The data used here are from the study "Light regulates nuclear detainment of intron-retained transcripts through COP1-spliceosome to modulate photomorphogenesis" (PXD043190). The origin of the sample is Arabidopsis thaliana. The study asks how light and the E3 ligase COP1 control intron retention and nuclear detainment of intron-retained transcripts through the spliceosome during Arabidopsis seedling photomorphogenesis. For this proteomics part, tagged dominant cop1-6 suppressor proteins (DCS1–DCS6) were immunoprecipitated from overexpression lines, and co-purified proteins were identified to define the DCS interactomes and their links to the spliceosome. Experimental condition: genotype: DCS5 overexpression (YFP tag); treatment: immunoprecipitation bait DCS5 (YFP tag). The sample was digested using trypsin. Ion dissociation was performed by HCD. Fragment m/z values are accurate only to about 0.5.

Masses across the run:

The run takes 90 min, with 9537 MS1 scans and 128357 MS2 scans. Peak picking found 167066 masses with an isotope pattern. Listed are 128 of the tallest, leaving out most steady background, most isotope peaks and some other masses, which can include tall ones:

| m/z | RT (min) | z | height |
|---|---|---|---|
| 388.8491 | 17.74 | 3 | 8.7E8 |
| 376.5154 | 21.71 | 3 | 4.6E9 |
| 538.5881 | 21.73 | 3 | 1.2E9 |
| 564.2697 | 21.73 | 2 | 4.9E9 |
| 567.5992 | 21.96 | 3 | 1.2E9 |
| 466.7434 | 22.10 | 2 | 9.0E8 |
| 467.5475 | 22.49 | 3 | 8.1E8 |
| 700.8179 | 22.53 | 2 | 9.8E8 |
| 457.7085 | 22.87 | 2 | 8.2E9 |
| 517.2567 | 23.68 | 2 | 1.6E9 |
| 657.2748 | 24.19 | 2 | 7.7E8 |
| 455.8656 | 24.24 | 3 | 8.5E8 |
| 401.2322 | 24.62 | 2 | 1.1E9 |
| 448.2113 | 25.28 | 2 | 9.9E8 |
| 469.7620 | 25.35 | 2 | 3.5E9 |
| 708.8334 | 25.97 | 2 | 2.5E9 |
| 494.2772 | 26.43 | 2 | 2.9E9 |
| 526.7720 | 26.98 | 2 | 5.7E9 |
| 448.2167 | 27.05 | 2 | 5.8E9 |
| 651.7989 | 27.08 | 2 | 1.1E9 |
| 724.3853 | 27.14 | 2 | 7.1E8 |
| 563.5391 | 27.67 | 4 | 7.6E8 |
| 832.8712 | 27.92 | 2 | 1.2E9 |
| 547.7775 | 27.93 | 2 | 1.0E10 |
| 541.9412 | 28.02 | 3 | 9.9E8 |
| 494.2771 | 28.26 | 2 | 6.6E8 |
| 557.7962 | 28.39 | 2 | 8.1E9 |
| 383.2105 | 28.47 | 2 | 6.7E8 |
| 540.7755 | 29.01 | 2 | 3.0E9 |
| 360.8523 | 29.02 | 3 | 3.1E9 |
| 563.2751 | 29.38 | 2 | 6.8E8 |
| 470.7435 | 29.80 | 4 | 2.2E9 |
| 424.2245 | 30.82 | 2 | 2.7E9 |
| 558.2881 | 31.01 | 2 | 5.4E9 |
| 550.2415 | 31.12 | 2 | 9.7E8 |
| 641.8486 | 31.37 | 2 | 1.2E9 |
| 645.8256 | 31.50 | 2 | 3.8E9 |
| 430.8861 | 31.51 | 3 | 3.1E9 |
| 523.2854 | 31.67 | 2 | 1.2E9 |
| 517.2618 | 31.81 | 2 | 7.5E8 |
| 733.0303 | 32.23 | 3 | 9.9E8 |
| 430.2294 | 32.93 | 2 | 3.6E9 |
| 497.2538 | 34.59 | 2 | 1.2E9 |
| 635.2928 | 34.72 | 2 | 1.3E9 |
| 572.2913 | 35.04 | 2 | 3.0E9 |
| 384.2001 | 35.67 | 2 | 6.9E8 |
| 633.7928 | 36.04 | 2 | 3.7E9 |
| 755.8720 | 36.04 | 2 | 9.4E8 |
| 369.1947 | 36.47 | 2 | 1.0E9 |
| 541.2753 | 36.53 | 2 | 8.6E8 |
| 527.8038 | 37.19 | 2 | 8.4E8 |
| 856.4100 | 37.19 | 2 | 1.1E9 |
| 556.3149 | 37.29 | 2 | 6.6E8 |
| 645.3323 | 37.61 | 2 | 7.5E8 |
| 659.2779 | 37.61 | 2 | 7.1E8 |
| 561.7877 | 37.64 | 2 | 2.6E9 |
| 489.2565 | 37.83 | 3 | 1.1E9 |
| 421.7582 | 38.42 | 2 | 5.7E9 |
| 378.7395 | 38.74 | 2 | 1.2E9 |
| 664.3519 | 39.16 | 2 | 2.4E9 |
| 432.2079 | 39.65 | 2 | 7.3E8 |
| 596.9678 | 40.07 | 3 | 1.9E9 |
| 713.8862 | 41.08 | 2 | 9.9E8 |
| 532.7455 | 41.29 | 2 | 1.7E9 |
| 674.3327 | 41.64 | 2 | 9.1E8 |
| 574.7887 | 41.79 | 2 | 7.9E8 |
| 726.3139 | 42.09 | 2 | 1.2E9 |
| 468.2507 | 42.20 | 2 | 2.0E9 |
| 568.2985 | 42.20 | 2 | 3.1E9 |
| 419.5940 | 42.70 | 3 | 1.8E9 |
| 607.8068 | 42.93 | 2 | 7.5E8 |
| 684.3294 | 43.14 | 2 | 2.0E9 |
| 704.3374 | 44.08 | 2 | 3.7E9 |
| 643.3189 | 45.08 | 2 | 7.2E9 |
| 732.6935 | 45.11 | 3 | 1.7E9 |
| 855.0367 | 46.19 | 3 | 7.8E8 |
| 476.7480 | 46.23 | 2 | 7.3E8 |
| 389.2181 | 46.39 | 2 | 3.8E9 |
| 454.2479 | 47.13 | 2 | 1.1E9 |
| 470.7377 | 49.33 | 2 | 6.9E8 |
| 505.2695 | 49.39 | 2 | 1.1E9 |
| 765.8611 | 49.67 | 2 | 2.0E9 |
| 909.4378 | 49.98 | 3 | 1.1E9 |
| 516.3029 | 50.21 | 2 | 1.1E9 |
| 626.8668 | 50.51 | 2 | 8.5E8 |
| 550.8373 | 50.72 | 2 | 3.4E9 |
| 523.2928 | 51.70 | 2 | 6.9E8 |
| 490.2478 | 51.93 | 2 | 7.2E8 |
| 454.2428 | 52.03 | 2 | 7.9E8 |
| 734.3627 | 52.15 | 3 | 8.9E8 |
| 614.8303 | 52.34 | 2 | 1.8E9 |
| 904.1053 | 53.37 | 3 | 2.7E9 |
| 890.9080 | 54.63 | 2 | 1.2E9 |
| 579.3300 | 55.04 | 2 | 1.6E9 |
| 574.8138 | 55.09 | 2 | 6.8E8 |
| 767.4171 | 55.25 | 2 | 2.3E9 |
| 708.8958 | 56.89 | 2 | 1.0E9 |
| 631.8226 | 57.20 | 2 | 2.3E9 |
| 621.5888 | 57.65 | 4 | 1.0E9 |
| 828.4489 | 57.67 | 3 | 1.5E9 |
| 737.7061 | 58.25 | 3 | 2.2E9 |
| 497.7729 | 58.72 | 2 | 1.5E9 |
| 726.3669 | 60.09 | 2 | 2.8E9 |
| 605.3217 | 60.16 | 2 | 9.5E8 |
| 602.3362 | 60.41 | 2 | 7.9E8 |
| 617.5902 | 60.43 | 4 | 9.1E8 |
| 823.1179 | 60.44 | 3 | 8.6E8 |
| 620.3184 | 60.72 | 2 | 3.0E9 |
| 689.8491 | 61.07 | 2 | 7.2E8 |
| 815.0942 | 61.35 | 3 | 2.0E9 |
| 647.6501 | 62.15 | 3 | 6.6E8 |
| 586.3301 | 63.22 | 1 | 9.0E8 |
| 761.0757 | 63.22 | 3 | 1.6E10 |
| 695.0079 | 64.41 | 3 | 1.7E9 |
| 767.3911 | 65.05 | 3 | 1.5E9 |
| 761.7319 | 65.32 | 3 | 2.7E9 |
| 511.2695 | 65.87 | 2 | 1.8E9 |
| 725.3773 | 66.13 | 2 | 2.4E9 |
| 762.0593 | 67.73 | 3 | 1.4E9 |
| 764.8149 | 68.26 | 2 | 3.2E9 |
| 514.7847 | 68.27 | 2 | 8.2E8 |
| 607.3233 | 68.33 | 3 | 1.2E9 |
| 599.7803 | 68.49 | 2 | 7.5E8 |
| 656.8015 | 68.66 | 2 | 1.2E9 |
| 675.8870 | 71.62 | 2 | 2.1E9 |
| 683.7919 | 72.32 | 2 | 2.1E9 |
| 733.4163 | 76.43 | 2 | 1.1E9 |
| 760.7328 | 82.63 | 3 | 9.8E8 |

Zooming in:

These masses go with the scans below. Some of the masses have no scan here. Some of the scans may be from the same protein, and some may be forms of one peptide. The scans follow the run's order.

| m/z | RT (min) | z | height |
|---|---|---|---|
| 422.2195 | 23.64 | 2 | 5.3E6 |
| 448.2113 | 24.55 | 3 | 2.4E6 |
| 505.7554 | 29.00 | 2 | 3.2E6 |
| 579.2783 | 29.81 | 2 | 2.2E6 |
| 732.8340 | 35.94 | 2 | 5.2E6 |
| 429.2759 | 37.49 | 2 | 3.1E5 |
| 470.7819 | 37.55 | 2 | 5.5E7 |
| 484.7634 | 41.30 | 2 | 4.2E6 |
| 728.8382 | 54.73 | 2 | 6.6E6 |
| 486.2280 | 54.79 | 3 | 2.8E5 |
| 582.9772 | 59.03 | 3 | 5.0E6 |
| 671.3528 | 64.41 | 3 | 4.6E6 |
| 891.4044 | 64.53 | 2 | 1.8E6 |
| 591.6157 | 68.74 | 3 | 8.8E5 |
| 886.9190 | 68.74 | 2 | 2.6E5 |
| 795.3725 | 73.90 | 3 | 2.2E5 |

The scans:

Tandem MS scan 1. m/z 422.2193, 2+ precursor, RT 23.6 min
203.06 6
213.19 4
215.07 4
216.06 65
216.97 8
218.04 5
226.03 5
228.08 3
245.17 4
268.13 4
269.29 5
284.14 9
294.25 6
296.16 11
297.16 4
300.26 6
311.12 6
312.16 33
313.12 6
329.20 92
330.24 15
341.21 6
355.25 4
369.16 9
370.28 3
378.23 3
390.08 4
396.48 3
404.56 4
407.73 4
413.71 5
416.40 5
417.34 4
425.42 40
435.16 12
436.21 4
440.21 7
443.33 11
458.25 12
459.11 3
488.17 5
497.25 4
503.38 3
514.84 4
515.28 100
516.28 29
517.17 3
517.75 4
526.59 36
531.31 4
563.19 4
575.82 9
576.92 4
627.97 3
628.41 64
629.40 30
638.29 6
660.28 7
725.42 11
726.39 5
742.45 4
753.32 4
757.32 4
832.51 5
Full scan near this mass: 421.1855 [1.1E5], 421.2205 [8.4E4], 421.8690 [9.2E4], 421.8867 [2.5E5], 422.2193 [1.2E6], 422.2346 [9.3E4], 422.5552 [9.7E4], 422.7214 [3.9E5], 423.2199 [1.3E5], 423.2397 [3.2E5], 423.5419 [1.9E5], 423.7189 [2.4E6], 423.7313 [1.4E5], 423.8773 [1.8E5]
Shortlist:
  TNLGEPGR	near certain
Source protein: Trafficking protein particle complex subunit 13 (AN1_LOCUS11328, A0A654F2Y3)
Matched peaks: b2 at 216.06, b3-NH3 or y3-NH3 at 312.16, y3 or b3 at 329.20, b4-NH3 at 369.16, y4-H2O at 440.21, y4 at 458.25, y4 13C at 459.11, y5 at 515.28, y5 13C at 516.28, y6 at 628.41, y6 13C at 629.40, y7-NH3 at 725.42, y7-NH3 13C at 726.39, y7 at 742.45

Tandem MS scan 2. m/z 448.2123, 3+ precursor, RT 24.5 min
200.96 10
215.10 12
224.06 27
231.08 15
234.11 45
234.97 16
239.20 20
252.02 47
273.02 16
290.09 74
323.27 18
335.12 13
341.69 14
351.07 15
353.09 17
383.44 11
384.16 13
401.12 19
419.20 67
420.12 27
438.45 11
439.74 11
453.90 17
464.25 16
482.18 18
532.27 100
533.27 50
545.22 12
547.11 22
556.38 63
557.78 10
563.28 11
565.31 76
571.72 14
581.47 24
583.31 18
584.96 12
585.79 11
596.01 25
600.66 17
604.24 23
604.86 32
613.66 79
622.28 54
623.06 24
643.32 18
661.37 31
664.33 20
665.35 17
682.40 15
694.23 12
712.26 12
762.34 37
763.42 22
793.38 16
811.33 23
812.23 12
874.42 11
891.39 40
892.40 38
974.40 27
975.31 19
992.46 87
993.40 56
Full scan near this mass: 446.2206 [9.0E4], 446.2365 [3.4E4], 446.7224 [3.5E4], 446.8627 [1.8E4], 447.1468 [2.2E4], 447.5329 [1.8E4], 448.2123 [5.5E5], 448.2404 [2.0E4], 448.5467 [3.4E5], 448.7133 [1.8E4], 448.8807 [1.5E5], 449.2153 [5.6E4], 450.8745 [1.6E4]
Shortlist:
  VGGHTETELEDR	near certain
Source protein: Chaperonin 60 subunit alpha 2, chloroplastic (CPN60A2, Q56XV8)
Matched peaks: y2 at 290.09, b7 2+ at 341.69, y3 at 419.20, y3 13C at 420.12, b9-H2O 2+ at 453.90, y4 at 532.27, b6-H2O at 563.28, y9 2+ at 565.31, b11 2+ or y10-H2O 2+ at 584.96, y11 2+ at 622.28, y5-H2O at 643.32, y5 at 661.37, b7-H2O at 664.33, b7 at 682.40, y6 at 762.34, y6 13C at 763.42, b8-H2O at 793.38, b8 at 811.33, b8 13C at 812.23, y7 at 891.39, y8 at 992.46, y8 13C at 993.40

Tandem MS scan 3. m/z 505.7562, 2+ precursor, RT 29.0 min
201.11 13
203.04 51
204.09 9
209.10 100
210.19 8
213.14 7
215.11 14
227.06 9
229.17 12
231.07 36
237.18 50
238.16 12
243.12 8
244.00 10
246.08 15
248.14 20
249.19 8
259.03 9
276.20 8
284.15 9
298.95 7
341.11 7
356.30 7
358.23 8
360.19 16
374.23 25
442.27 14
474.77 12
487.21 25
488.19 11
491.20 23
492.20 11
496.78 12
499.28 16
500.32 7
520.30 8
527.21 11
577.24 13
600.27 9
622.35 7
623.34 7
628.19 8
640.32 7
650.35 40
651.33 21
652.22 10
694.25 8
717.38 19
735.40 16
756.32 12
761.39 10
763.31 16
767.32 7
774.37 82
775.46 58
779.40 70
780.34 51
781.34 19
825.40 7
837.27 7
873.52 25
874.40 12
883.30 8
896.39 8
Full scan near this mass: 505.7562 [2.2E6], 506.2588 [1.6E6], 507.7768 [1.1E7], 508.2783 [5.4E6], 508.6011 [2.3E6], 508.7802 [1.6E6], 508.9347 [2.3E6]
Shortlist:
  HVGPEGWTK	near certain
Source protein: Proteasome subunit beta type-5-A (PBE1, O23717)
Matched peaks: a2 at 209.10, b2 at 237.18, y4 2+ at 246.08, y2 at 248.14, b3-H2O at 276.20, y4 at 491.20, prec-H2O 2+ at 496.78, b5 at 520.30, b6 at 577.24, y6 at 717.38, y7-H2O at 756.32, b7 at 763.31, y7 at 774.37, y8 at 873.52, y8 13C at 874.40

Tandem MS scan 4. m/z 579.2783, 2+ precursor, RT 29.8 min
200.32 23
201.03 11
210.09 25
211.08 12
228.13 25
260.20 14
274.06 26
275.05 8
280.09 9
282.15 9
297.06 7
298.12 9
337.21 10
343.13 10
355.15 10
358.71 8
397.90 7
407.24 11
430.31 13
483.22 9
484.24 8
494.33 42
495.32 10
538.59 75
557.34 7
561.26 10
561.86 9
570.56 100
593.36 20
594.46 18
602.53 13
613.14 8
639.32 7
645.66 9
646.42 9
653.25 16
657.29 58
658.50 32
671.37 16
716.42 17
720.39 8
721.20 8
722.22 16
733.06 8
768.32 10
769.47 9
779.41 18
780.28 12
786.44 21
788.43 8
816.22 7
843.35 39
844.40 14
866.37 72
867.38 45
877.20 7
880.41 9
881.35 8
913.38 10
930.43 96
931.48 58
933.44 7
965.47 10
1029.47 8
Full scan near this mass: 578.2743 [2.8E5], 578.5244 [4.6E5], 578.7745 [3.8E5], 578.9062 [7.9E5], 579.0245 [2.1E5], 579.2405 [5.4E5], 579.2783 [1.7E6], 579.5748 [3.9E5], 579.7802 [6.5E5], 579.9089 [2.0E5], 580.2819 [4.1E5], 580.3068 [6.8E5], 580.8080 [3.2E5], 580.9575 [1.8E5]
Shortlist:
  QVSGEYSM(ox)IK	near certain
Source protein: Delta-aminolevulinic acid dehydratase 1, chloroplastic (HEMB1, Q9SFH9) (or a close relative)
Matched peaks: b2-H2O at 210.09, b2 at 228.13, y2 at 260.20, b3-H2O at 297.06, b3-NH3 at 298.12, b4-NH3 at 355.15, y3 at 407.24, b5-H2O at 483.22, y4 at 494.33, y4 13C at 495.32, prec-H2O 2+ at 570.56, y5-H2O at 639.32, y5 at 657.29, y6-H2O at 768.32, y6 at 786.44, y7 at 843.35, y7 13C at 844.40, b8-H2O at 880.41, y8-NH3 at 913.38, y8 at 930.43, y8 13C at 931.48, y9 at 1029.47

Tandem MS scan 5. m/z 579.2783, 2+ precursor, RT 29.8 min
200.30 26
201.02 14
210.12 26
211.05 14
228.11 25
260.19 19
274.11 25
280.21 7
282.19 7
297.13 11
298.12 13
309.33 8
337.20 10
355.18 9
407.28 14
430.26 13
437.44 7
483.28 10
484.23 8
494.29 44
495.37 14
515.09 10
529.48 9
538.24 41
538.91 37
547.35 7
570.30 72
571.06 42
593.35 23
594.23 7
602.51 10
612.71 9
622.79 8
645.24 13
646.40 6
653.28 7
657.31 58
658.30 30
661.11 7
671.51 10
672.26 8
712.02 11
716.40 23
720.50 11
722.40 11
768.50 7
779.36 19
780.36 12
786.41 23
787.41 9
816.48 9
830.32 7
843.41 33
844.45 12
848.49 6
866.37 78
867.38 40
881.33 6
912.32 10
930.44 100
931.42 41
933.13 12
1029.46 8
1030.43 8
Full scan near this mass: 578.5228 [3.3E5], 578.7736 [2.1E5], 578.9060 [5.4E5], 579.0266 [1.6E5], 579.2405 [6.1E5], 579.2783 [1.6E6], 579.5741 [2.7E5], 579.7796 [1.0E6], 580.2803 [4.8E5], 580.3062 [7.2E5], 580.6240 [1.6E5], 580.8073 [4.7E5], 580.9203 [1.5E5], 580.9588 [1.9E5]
The same precursor as scan 4 and at about the same time. The peaks in common include scan 4's y2, y3, y4, y5, y6, y7, y8 and y9.
Shortlist:
  QVSGEYSM(ox)IK	near certain
Source protein: Delta-aminolevulinic acid dehydratase 1, chloroplastic (HEMB1, Q9SFH9) (or a close relative)
Matched peaks: b2-H2O at 210.12, b2 at 228.11, y2 at 260.19, b3-H2O at 297.13, b3-NH3 at 298.12, b4-NH3 at 355.18, y3 at 407.28, b5-H2O at 483.28, y4 at 494.29, y4 13C at 495.37, prec-H2O 2+ at 570.30, y5 at 657.31, y5 13C at 658.30, y6-H2O at 768.50, y6 at 786.41, y6 13C at 787.41, y7 at 843.41, y7 13C at 844.45, b8-NH3 at 881.33, y8 at 930.44, y8 13C at 931.42, y9 at 1029.46

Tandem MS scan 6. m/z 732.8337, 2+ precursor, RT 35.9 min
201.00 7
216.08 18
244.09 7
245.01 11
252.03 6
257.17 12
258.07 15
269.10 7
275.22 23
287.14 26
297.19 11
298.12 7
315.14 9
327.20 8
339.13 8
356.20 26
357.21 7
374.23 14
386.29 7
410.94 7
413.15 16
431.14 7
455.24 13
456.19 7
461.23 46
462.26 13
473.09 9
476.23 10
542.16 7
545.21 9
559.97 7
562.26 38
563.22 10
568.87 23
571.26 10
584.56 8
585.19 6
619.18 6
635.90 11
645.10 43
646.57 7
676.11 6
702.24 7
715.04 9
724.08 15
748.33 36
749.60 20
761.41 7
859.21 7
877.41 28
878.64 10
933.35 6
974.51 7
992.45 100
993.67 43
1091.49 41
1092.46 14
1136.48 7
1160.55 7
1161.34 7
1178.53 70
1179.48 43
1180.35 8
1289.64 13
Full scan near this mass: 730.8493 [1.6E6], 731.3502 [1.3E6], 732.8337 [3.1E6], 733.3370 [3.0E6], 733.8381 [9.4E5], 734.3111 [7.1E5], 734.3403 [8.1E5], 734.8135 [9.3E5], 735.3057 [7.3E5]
Shortlist:
  SAQSVDEWTGEQK	near certain
Source protein: Fe-S cluster assembly factor HCF101, chloroplastic (HCF101, Q6STH5)
Matched peaks: y2-H2O at 257.17, y2-NH3 at 258.07, b3-H2O at 269.10, y2 at 275.22, b3 at 287.14, b4-H2O at 356.20, b4 at 374.23, y3-H2O at 386.29, b5-H2O at 455.24, y4 at 461.23, y4 13C at 462.26, b5 at 473.09, y5-NH3 at 545.21, y5 at 562.26, y5 13C at 563.22, b6-NH3 at 571.26, prec-H2O 2+ at 724.08, y6 at 748.33, y7 at 877.41, y8-H2O at 974.51, y8 at 992.45, y9 at 1091.49, y9 13C at 1092.46, y10-H2O at 1160.55, y10 at 1178.53, y10 13C at 1179.48, y11-NH3 at 1289.64

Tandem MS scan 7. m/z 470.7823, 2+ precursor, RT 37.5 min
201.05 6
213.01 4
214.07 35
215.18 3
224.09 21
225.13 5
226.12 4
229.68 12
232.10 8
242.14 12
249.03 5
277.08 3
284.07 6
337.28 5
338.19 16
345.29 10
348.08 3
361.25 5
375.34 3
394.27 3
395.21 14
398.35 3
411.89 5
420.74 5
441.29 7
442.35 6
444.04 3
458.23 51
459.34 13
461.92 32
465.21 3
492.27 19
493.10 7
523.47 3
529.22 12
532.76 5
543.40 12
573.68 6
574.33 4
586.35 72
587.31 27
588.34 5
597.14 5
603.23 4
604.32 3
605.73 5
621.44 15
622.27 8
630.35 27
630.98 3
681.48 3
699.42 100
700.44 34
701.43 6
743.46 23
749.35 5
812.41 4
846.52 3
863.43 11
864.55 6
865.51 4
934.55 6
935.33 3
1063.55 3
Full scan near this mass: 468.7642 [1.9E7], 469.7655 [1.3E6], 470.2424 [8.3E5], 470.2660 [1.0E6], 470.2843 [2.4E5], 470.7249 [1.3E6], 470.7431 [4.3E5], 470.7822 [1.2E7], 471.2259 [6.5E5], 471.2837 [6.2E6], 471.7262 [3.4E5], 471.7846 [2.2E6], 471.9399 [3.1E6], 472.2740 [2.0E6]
Shortlist:
  QILGAPVSR	near certain
Source protein: Trafficking protein particle complex subunit 13 (AN1_LOCUS11328, A0A654F2Y3)
Matched peaks: a2 at 214.07, b2-H2O at 224.09, y4 2+ at 229.68, b2 at 242.14, b3-H2O at 337.28, b3-NH3 at 338.19, y3 at 361.25, b4-H2O at 394.27, b4-NH3 at 395.21, y4-NH3 at 441.29, y4 at 458.23, y4 13C at 459.34, prec-H2O 2+ at 461.92, b5-H2O at 465.21, y5 at 529.22, y6 at 586.35, y6 13C at 587.31, y7-H2O at 681.48, y7 at 699.42, y7 13C at 700.44, b8-NH3 at 749.35, y8 at 812.41

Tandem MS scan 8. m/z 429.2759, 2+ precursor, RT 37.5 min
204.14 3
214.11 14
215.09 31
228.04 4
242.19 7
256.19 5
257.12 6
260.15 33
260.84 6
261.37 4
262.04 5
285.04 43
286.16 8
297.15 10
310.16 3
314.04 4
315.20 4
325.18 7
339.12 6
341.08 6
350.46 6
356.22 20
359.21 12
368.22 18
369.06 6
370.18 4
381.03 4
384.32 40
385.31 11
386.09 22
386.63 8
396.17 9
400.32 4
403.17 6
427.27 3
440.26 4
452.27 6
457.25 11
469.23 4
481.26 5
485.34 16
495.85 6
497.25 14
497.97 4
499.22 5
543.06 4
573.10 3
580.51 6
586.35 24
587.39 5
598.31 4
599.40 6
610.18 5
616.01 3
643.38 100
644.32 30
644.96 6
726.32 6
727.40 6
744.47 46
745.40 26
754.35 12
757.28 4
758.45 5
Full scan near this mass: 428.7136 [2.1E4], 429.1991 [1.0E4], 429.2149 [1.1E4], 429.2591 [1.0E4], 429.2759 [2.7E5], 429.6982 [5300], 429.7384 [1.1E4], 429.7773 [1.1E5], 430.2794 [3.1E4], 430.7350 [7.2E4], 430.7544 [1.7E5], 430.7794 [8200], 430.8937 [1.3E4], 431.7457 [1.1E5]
Shortlist:
  LTGGVAVIK	very likely
Source protein: Chaperonin 60 subunit alpha 2, chloroplastic (CPN60A2, Q56XV8)
Matched peaks: b2 at 215.09, y2-H2O at 242.19, y2 at 260.15, y3 at 359.21, b6-H2O at 481.26, b6 at 499.22, y6 at 586.35, y6 13C at 587.39, b7 at 598.31, y7 at 643.38, y7 13C at 644.32, y8 at 744.47, y8 13C at 745.40

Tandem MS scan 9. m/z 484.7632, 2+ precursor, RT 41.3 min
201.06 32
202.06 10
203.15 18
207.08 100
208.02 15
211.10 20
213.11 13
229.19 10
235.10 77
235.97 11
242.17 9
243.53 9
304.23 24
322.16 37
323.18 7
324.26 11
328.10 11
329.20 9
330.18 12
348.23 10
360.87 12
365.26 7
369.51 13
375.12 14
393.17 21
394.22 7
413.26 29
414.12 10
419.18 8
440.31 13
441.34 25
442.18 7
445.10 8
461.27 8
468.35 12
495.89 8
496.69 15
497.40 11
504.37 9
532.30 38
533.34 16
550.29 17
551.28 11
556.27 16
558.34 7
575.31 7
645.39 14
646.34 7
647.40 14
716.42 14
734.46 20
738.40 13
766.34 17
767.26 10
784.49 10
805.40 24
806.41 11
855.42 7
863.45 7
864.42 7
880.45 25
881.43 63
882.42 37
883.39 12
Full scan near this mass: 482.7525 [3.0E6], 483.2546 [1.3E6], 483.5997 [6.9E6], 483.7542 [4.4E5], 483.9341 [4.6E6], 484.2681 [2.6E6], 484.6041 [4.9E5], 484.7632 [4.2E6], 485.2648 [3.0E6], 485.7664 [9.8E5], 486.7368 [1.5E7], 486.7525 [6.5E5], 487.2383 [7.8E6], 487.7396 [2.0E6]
Shortlist:
  YASPHPILA	near certain
Source protein: Probable mitochondrial-processing peptidase subunit beta, mitochondrial (MPPbeta, Q42290)
Matched peaks: y2 at 203.15, a2 at 207.08, b2 at 235.10, b3-H2O at 304.23, b3 at 322.16, y6 2+ at 324.26, y4 at 413.26, y4 13C at 414.12, b4 at 419.18, y5 at 550.29, b5 at 556.27, y6 at 647.40, y7-H2O at 716.42, y7 at 734.46, b7 at 766.34, b7 13C at 767.26, y8 at 805.40, y8 13C at 806.41

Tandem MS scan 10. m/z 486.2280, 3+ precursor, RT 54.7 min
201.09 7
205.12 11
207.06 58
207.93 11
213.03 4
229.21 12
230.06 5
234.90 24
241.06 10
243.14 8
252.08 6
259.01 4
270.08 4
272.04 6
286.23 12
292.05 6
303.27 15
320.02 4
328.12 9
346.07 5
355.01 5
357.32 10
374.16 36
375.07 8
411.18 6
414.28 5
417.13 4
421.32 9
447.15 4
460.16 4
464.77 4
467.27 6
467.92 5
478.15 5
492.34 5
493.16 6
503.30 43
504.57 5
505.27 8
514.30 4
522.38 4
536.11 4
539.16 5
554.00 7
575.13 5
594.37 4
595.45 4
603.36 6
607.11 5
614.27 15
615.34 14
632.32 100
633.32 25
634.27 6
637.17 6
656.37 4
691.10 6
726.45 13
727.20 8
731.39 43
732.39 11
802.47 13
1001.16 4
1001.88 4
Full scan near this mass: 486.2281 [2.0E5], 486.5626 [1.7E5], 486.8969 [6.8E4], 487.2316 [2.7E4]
Shortlist:
  SFGFDTAVEEAQR	near certain
Source protein: ATP-dependent 6-phosphofructokinase 1 (PFK1, Q9M0F9) (or a close relative)
Matched peaks: a2 at 207.06, y2-NH3 at 286.23, y2 at 303.27, b6 2+ at 328.12, y6-H2O 2+ or y3-NH3 at 357.32, y3 at 374.16, y3 13C at 375.07, y4 at 503.30, y5-H2O at 614.27, y5 at 632.32, y5 13C at 633.32, b7 at 726.45, y6 at 731.39, y6 13C at 732.39, y7 at 802.47

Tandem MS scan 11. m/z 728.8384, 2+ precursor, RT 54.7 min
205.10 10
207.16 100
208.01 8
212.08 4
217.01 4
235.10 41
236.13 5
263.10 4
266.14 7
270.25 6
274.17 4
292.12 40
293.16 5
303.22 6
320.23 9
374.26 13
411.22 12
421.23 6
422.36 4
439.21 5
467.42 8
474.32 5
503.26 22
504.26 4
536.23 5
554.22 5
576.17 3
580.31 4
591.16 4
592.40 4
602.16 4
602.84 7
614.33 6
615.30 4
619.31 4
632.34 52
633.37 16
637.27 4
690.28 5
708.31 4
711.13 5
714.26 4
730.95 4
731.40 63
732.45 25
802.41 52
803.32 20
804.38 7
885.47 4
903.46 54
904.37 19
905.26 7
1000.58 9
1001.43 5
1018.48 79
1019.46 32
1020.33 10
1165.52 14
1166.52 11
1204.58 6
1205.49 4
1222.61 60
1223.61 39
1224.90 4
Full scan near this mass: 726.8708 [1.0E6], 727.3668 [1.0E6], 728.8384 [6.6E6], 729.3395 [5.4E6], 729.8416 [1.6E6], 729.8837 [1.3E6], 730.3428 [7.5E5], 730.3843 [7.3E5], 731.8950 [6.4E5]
Same neutral mass as scan 10, at another charge and at about the same time. The peaks in common include scan 10's y2, y3, y4, y5, y6 and y7.
Shortlist:
  SFGFDTAVEEAQR	near certain
Source protein: ATP-dependent 6-phosphofructokinase 1 (PFK1, Q9M0F9) (or a close relative)
Matched peaks: a2 at 207.16, b2-H2O at 217.01, b2 at 235.10, b3-H2O at 274.17, b3 at 292.12, y2 at 303.22, y3 at 374.26, a4 at 411.22, b4-H2O at 421.23, b4 at 439.21, y4 at 503.26, y4 13C at 504.26, b5-H2O at 536.23, b5 at 554.22, y5-H2O at 614.33, y5 at 632.34, y5 13C at 633.37, b6-H2O at 637.27, b7-H2O at 708.31, y6-NH3 at 714.26, y6 at 731.40, y6 13C at 732.45, y7 at 802.41, y7 13C at 803.32, y8-H2O at 885.47, y8 at 903.46, y8 13C at 904.37, y9 at 1018.48, y9 13C at 1019.46, y10 at 1165.52, y10 13C at 1166.52, y11-H2O at 1204.58, y11 at 1222.61, y11 13C at 1223.61

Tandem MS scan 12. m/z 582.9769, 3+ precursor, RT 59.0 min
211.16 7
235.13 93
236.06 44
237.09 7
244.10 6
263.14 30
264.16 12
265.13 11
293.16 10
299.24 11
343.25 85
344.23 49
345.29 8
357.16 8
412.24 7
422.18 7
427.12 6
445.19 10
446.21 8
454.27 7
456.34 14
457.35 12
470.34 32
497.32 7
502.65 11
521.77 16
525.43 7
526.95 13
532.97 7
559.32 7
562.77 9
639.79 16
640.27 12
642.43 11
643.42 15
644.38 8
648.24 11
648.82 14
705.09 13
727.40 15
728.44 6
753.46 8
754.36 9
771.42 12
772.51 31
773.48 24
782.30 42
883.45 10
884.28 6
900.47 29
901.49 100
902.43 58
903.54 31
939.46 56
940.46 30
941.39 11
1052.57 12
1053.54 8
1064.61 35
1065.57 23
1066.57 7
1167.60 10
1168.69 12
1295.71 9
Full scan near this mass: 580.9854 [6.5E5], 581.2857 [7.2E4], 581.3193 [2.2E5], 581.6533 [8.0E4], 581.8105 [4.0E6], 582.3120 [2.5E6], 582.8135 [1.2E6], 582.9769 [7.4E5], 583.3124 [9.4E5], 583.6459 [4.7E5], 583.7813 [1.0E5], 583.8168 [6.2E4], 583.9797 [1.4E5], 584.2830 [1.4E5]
Shortlist:
  AIGPIQDLPDYNKFR	near certain
Source protein: Probable mitochondrial-processing peptidase subunit beta, mitochondrial (MPPbeta, Q42290)
Matched peaks: y7 2+ at 470.34, y13 3+ at 521.77, y8 2+ at 526.95, y14 3+ at 559.32, y10 2+ at 648.82, y11 2+ at 705.09, y5 at 727.40, y5 13C at 728.44, y12 2+ at 753.46, y13 2+ at 782.30, y7 at 939.46, y7 13C at 940.46, y8 at 1052.57, y8 13C at 1053.54, y9 at 1167.60, y10 at 1295.71

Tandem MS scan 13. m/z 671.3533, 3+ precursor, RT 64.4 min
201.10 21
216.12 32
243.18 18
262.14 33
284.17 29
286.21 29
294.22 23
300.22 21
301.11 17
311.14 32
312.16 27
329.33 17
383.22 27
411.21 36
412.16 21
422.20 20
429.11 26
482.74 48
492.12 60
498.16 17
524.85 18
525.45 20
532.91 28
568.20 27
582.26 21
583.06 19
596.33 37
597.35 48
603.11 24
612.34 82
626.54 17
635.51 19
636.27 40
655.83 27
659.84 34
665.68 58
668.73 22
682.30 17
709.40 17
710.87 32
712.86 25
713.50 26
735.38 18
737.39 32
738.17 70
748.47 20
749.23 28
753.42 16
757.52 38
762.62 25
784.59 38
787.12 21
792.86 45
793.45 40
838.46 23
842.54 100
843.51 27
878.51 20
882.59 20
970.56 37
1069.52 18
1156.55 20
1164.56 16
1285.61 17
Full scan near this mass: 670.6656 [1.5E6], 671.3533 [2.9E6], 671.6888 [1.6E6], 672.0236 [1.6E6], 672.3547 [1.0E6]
Shortlist: unidentified

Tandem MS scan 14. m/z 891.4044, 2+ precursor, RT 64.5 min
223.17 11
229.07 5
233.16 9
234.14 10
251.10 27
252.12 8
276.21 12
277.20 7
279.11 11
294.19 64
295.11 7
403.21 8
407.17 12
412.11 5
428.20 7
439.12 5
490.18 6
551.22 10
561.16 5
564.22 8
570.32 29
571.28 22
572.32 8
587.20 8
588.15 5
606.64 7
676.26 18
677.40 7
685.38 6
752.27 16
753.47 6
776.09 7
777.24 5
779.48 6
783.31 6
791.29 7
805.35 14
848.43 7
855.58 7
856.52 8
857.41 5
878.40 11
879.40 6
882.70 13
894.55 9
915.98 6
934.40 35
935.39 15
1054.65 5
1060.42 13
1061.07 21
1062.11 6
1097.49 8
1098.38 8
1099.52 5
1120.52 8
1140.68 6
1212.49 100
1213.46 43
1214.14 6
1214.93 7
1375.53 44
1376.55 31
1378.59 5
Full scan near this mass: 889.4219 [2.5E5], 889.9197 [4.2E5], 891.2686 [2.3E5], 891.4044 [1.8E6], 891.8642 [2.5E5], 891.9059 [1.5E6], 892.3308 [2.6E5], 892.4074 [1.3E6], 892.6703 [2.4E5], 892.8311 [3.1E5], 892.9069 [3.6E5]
Shortlist:
  (ac)-AGYRADEEYDYLFK	near certain
Source protein: Ras-related protein RABA1a (RABA1A, P28185)
Matched peaks: y2-H2O at 276.21, y2 at 294.19, b7 2+ at 403.21, y3 at 407.17, b4 at 490.18, b5 at 561.16, y4 at 570.32, b6 at 676.26, b6 13C at 677.40, y5 at 685.38, b7 at 805.35, y6 at 848.43, prec-H2O 2+ at 882.70, b8 at 934.40, b8 13C at 935.39, b9 at 1097.49, b10 at 1212.49, b10 13C at 1213.46, b11 at 1375.53, b11 13C at 1376.55

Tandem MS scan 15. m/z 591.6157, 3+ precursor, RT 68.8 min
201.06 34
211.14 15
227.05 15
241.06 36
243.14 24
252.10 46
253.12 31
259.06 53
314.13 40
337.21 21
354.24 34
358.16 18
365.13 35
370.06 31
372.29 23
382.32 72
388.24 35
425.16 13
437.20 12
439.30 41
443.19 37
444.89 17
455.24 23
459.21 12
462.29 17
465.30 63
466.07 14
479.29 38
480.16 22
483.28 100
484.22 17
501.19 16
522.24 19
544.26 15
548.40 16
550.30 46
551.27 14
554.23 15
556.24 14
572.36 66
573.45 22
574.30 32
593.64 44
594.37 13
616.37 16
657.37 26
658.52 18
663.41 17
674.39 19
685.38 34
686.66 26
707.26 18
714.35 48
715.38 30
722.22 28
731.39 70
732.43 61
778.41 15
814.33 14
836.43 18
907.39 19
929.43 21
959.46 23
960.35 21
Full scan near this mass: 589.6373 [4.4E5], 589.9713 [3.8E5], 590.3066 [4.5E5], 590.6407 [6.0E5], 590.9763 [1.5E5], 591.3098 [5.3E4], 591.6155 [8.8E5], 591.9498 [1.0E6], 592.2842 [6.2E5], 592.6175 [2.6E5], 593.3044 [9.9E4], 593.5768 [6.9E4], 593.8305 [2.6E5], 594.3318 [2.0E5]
Shortlist:
  ALEEEIEDIGGHLNAY	near certain
Source protein: Probable mitochondrial-processing peptidase subunit beta, mitochondrial (MPPbeta, Q42290)
Matched peaks: y2 at 253.12, b3 at 314.13, b4 at 443.19, y4-H2O at 462.29, b8 2+ at 465.30, b9 2+ at 522.24, b10 2+ at 550.30, b5-H2O at 554.23, b5 at 572.36, b5 13C at 573.45, y6 at 674.39, b6 at 685.38, y7 at 731.39, b7 at 814.33, b8 at 929.43, y9 at 959.46

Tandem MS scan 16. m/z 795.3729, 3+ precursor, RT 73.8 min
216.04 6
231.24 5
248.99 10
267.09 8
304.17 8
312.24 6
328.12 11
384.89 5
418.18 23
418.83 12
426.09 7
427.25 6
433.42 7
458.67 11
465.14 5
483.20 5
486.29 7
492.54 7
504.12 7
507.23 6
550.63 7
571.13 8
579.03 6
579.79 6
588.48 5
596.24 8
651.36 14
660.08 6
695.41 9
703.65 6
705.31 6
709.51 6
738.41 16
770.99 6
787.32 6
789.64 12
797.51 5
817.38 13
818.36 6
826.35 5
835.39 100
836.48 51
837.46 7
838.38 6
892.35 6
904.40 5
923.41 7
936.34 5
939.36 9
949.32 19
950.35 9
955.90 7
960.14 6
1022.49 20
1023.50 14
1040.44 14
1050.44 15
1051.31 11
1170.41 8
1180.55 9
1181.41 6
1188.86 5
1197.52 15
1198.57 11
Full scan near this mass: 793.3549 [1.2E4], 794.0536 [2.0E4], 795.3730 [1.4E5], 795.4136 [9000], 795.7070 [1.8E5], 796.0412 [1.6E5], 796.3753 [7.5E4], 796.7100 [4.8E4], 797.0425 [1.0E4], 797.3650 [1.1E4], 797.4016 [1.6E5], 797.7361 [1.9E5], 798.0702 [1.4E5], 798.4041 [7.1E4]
Shortlist:
  LGPNDVVDETFFTNPSFAEER	near certain
Source protein: hypothetical protein (AT9943_LOCUS776, A0A7G2DRW8)
Matched peaks: y2 at 304.17, y7 2+ at 418.18, y4-H2O at 486.29, y4 at 504.12, b6 at 596.24, y5 at 651.36, b7 at 695.41, y6 at 738.41, prec-H2O 3+ at 789.64, y7-H2O at 817.38, y7 at 835.39, y7 13C at 836.48, b9 at 939.36, y8 at 949.32, y8 13C at 950.35, b10-H2O at 1022.49, b10-H2O 13C at 1023.50, b10 at 1040.44, y9 at 1050.44, y9 13C at 1051.31, y10-NH3 at 1180.55, y10-NH3 13C at 1181.41, y10 at 1197.52, y10 13C at 1198.57

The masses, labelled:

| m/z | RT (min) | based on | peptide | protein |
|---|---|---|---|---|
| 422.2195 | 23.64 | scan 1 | TNLGEPGR | Trafficking protein particle complex subunit 13 (A0A654F2Y3) |
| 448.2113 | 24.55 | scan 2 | VGGHTETELEDR | CPN60A2 |
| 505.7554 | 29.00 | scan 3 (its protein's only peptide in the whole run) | HVGPEGWTK | PBE1 (rests on one peptide) |
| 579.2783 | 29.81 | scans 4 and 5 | QVSGEYSM(ox)IK | HEMB1 (or a close relative) |
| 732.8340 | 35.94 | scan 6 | SAQSVDEWTGEQK | HCF101 |
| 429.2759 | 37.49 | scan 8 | LTGGVAVIK | CPN60A2 |
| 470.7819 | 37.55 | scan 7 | QILGAPVSR | Trafficking protein particle complex subunit 13 (A0A654F2Y3) |
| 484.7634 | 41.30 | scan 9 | YASPHPILA | MPPbeta |
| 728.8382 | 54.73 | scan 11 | SFGFDTAVEEAQR | PFK1 (or a close relative) |
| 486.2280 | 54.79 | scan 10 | SFGFDTAVEEAQR | PFK1 (or a close relative) |
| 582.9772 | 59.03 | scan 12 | AIGPIQDLPDYNKFR | MPPbeta |
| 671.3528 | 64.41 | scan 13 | unknown | - |
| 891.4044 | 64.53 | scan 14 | (ac)-AGYRADEEYDYLFK | RABA1A |
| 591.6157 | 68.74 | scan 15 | ALEEEIEDIGGHLNAY | MPPbeta |
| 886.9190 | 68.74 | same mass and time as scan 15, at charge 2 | ALEEEIEDIGGHLNAY | MPPbeta |
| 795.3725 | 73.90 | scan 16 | LGPNDVVDETFFTNPSFAEER | hypothetical protein (A0A7G2DRW8) |

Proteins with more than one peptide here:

- Scans 1 and 7: 2 peptides of Trafficking protein particle complex subunit 13 (AN1_LOCUS11328, A0A654F2Y3). These scans cover residues 334-341 and 346-354 of its 468 residues.
- Scans 2 and 8: 2 peptides of Chaperonin 60 subunit alpha 2, chloroplastic (CPN60A2, Q56XV8). These scans cover residues 403-423 of its 575 residues.
- Scans 9, 12 and 15: 3 peptides of Probable mitochondrial-processing peptidase subunit beta, mitochondrial (MPPbeta, Q42290). These scans cover residues 78-86, 158-173 and 509-523 of its 531 residues.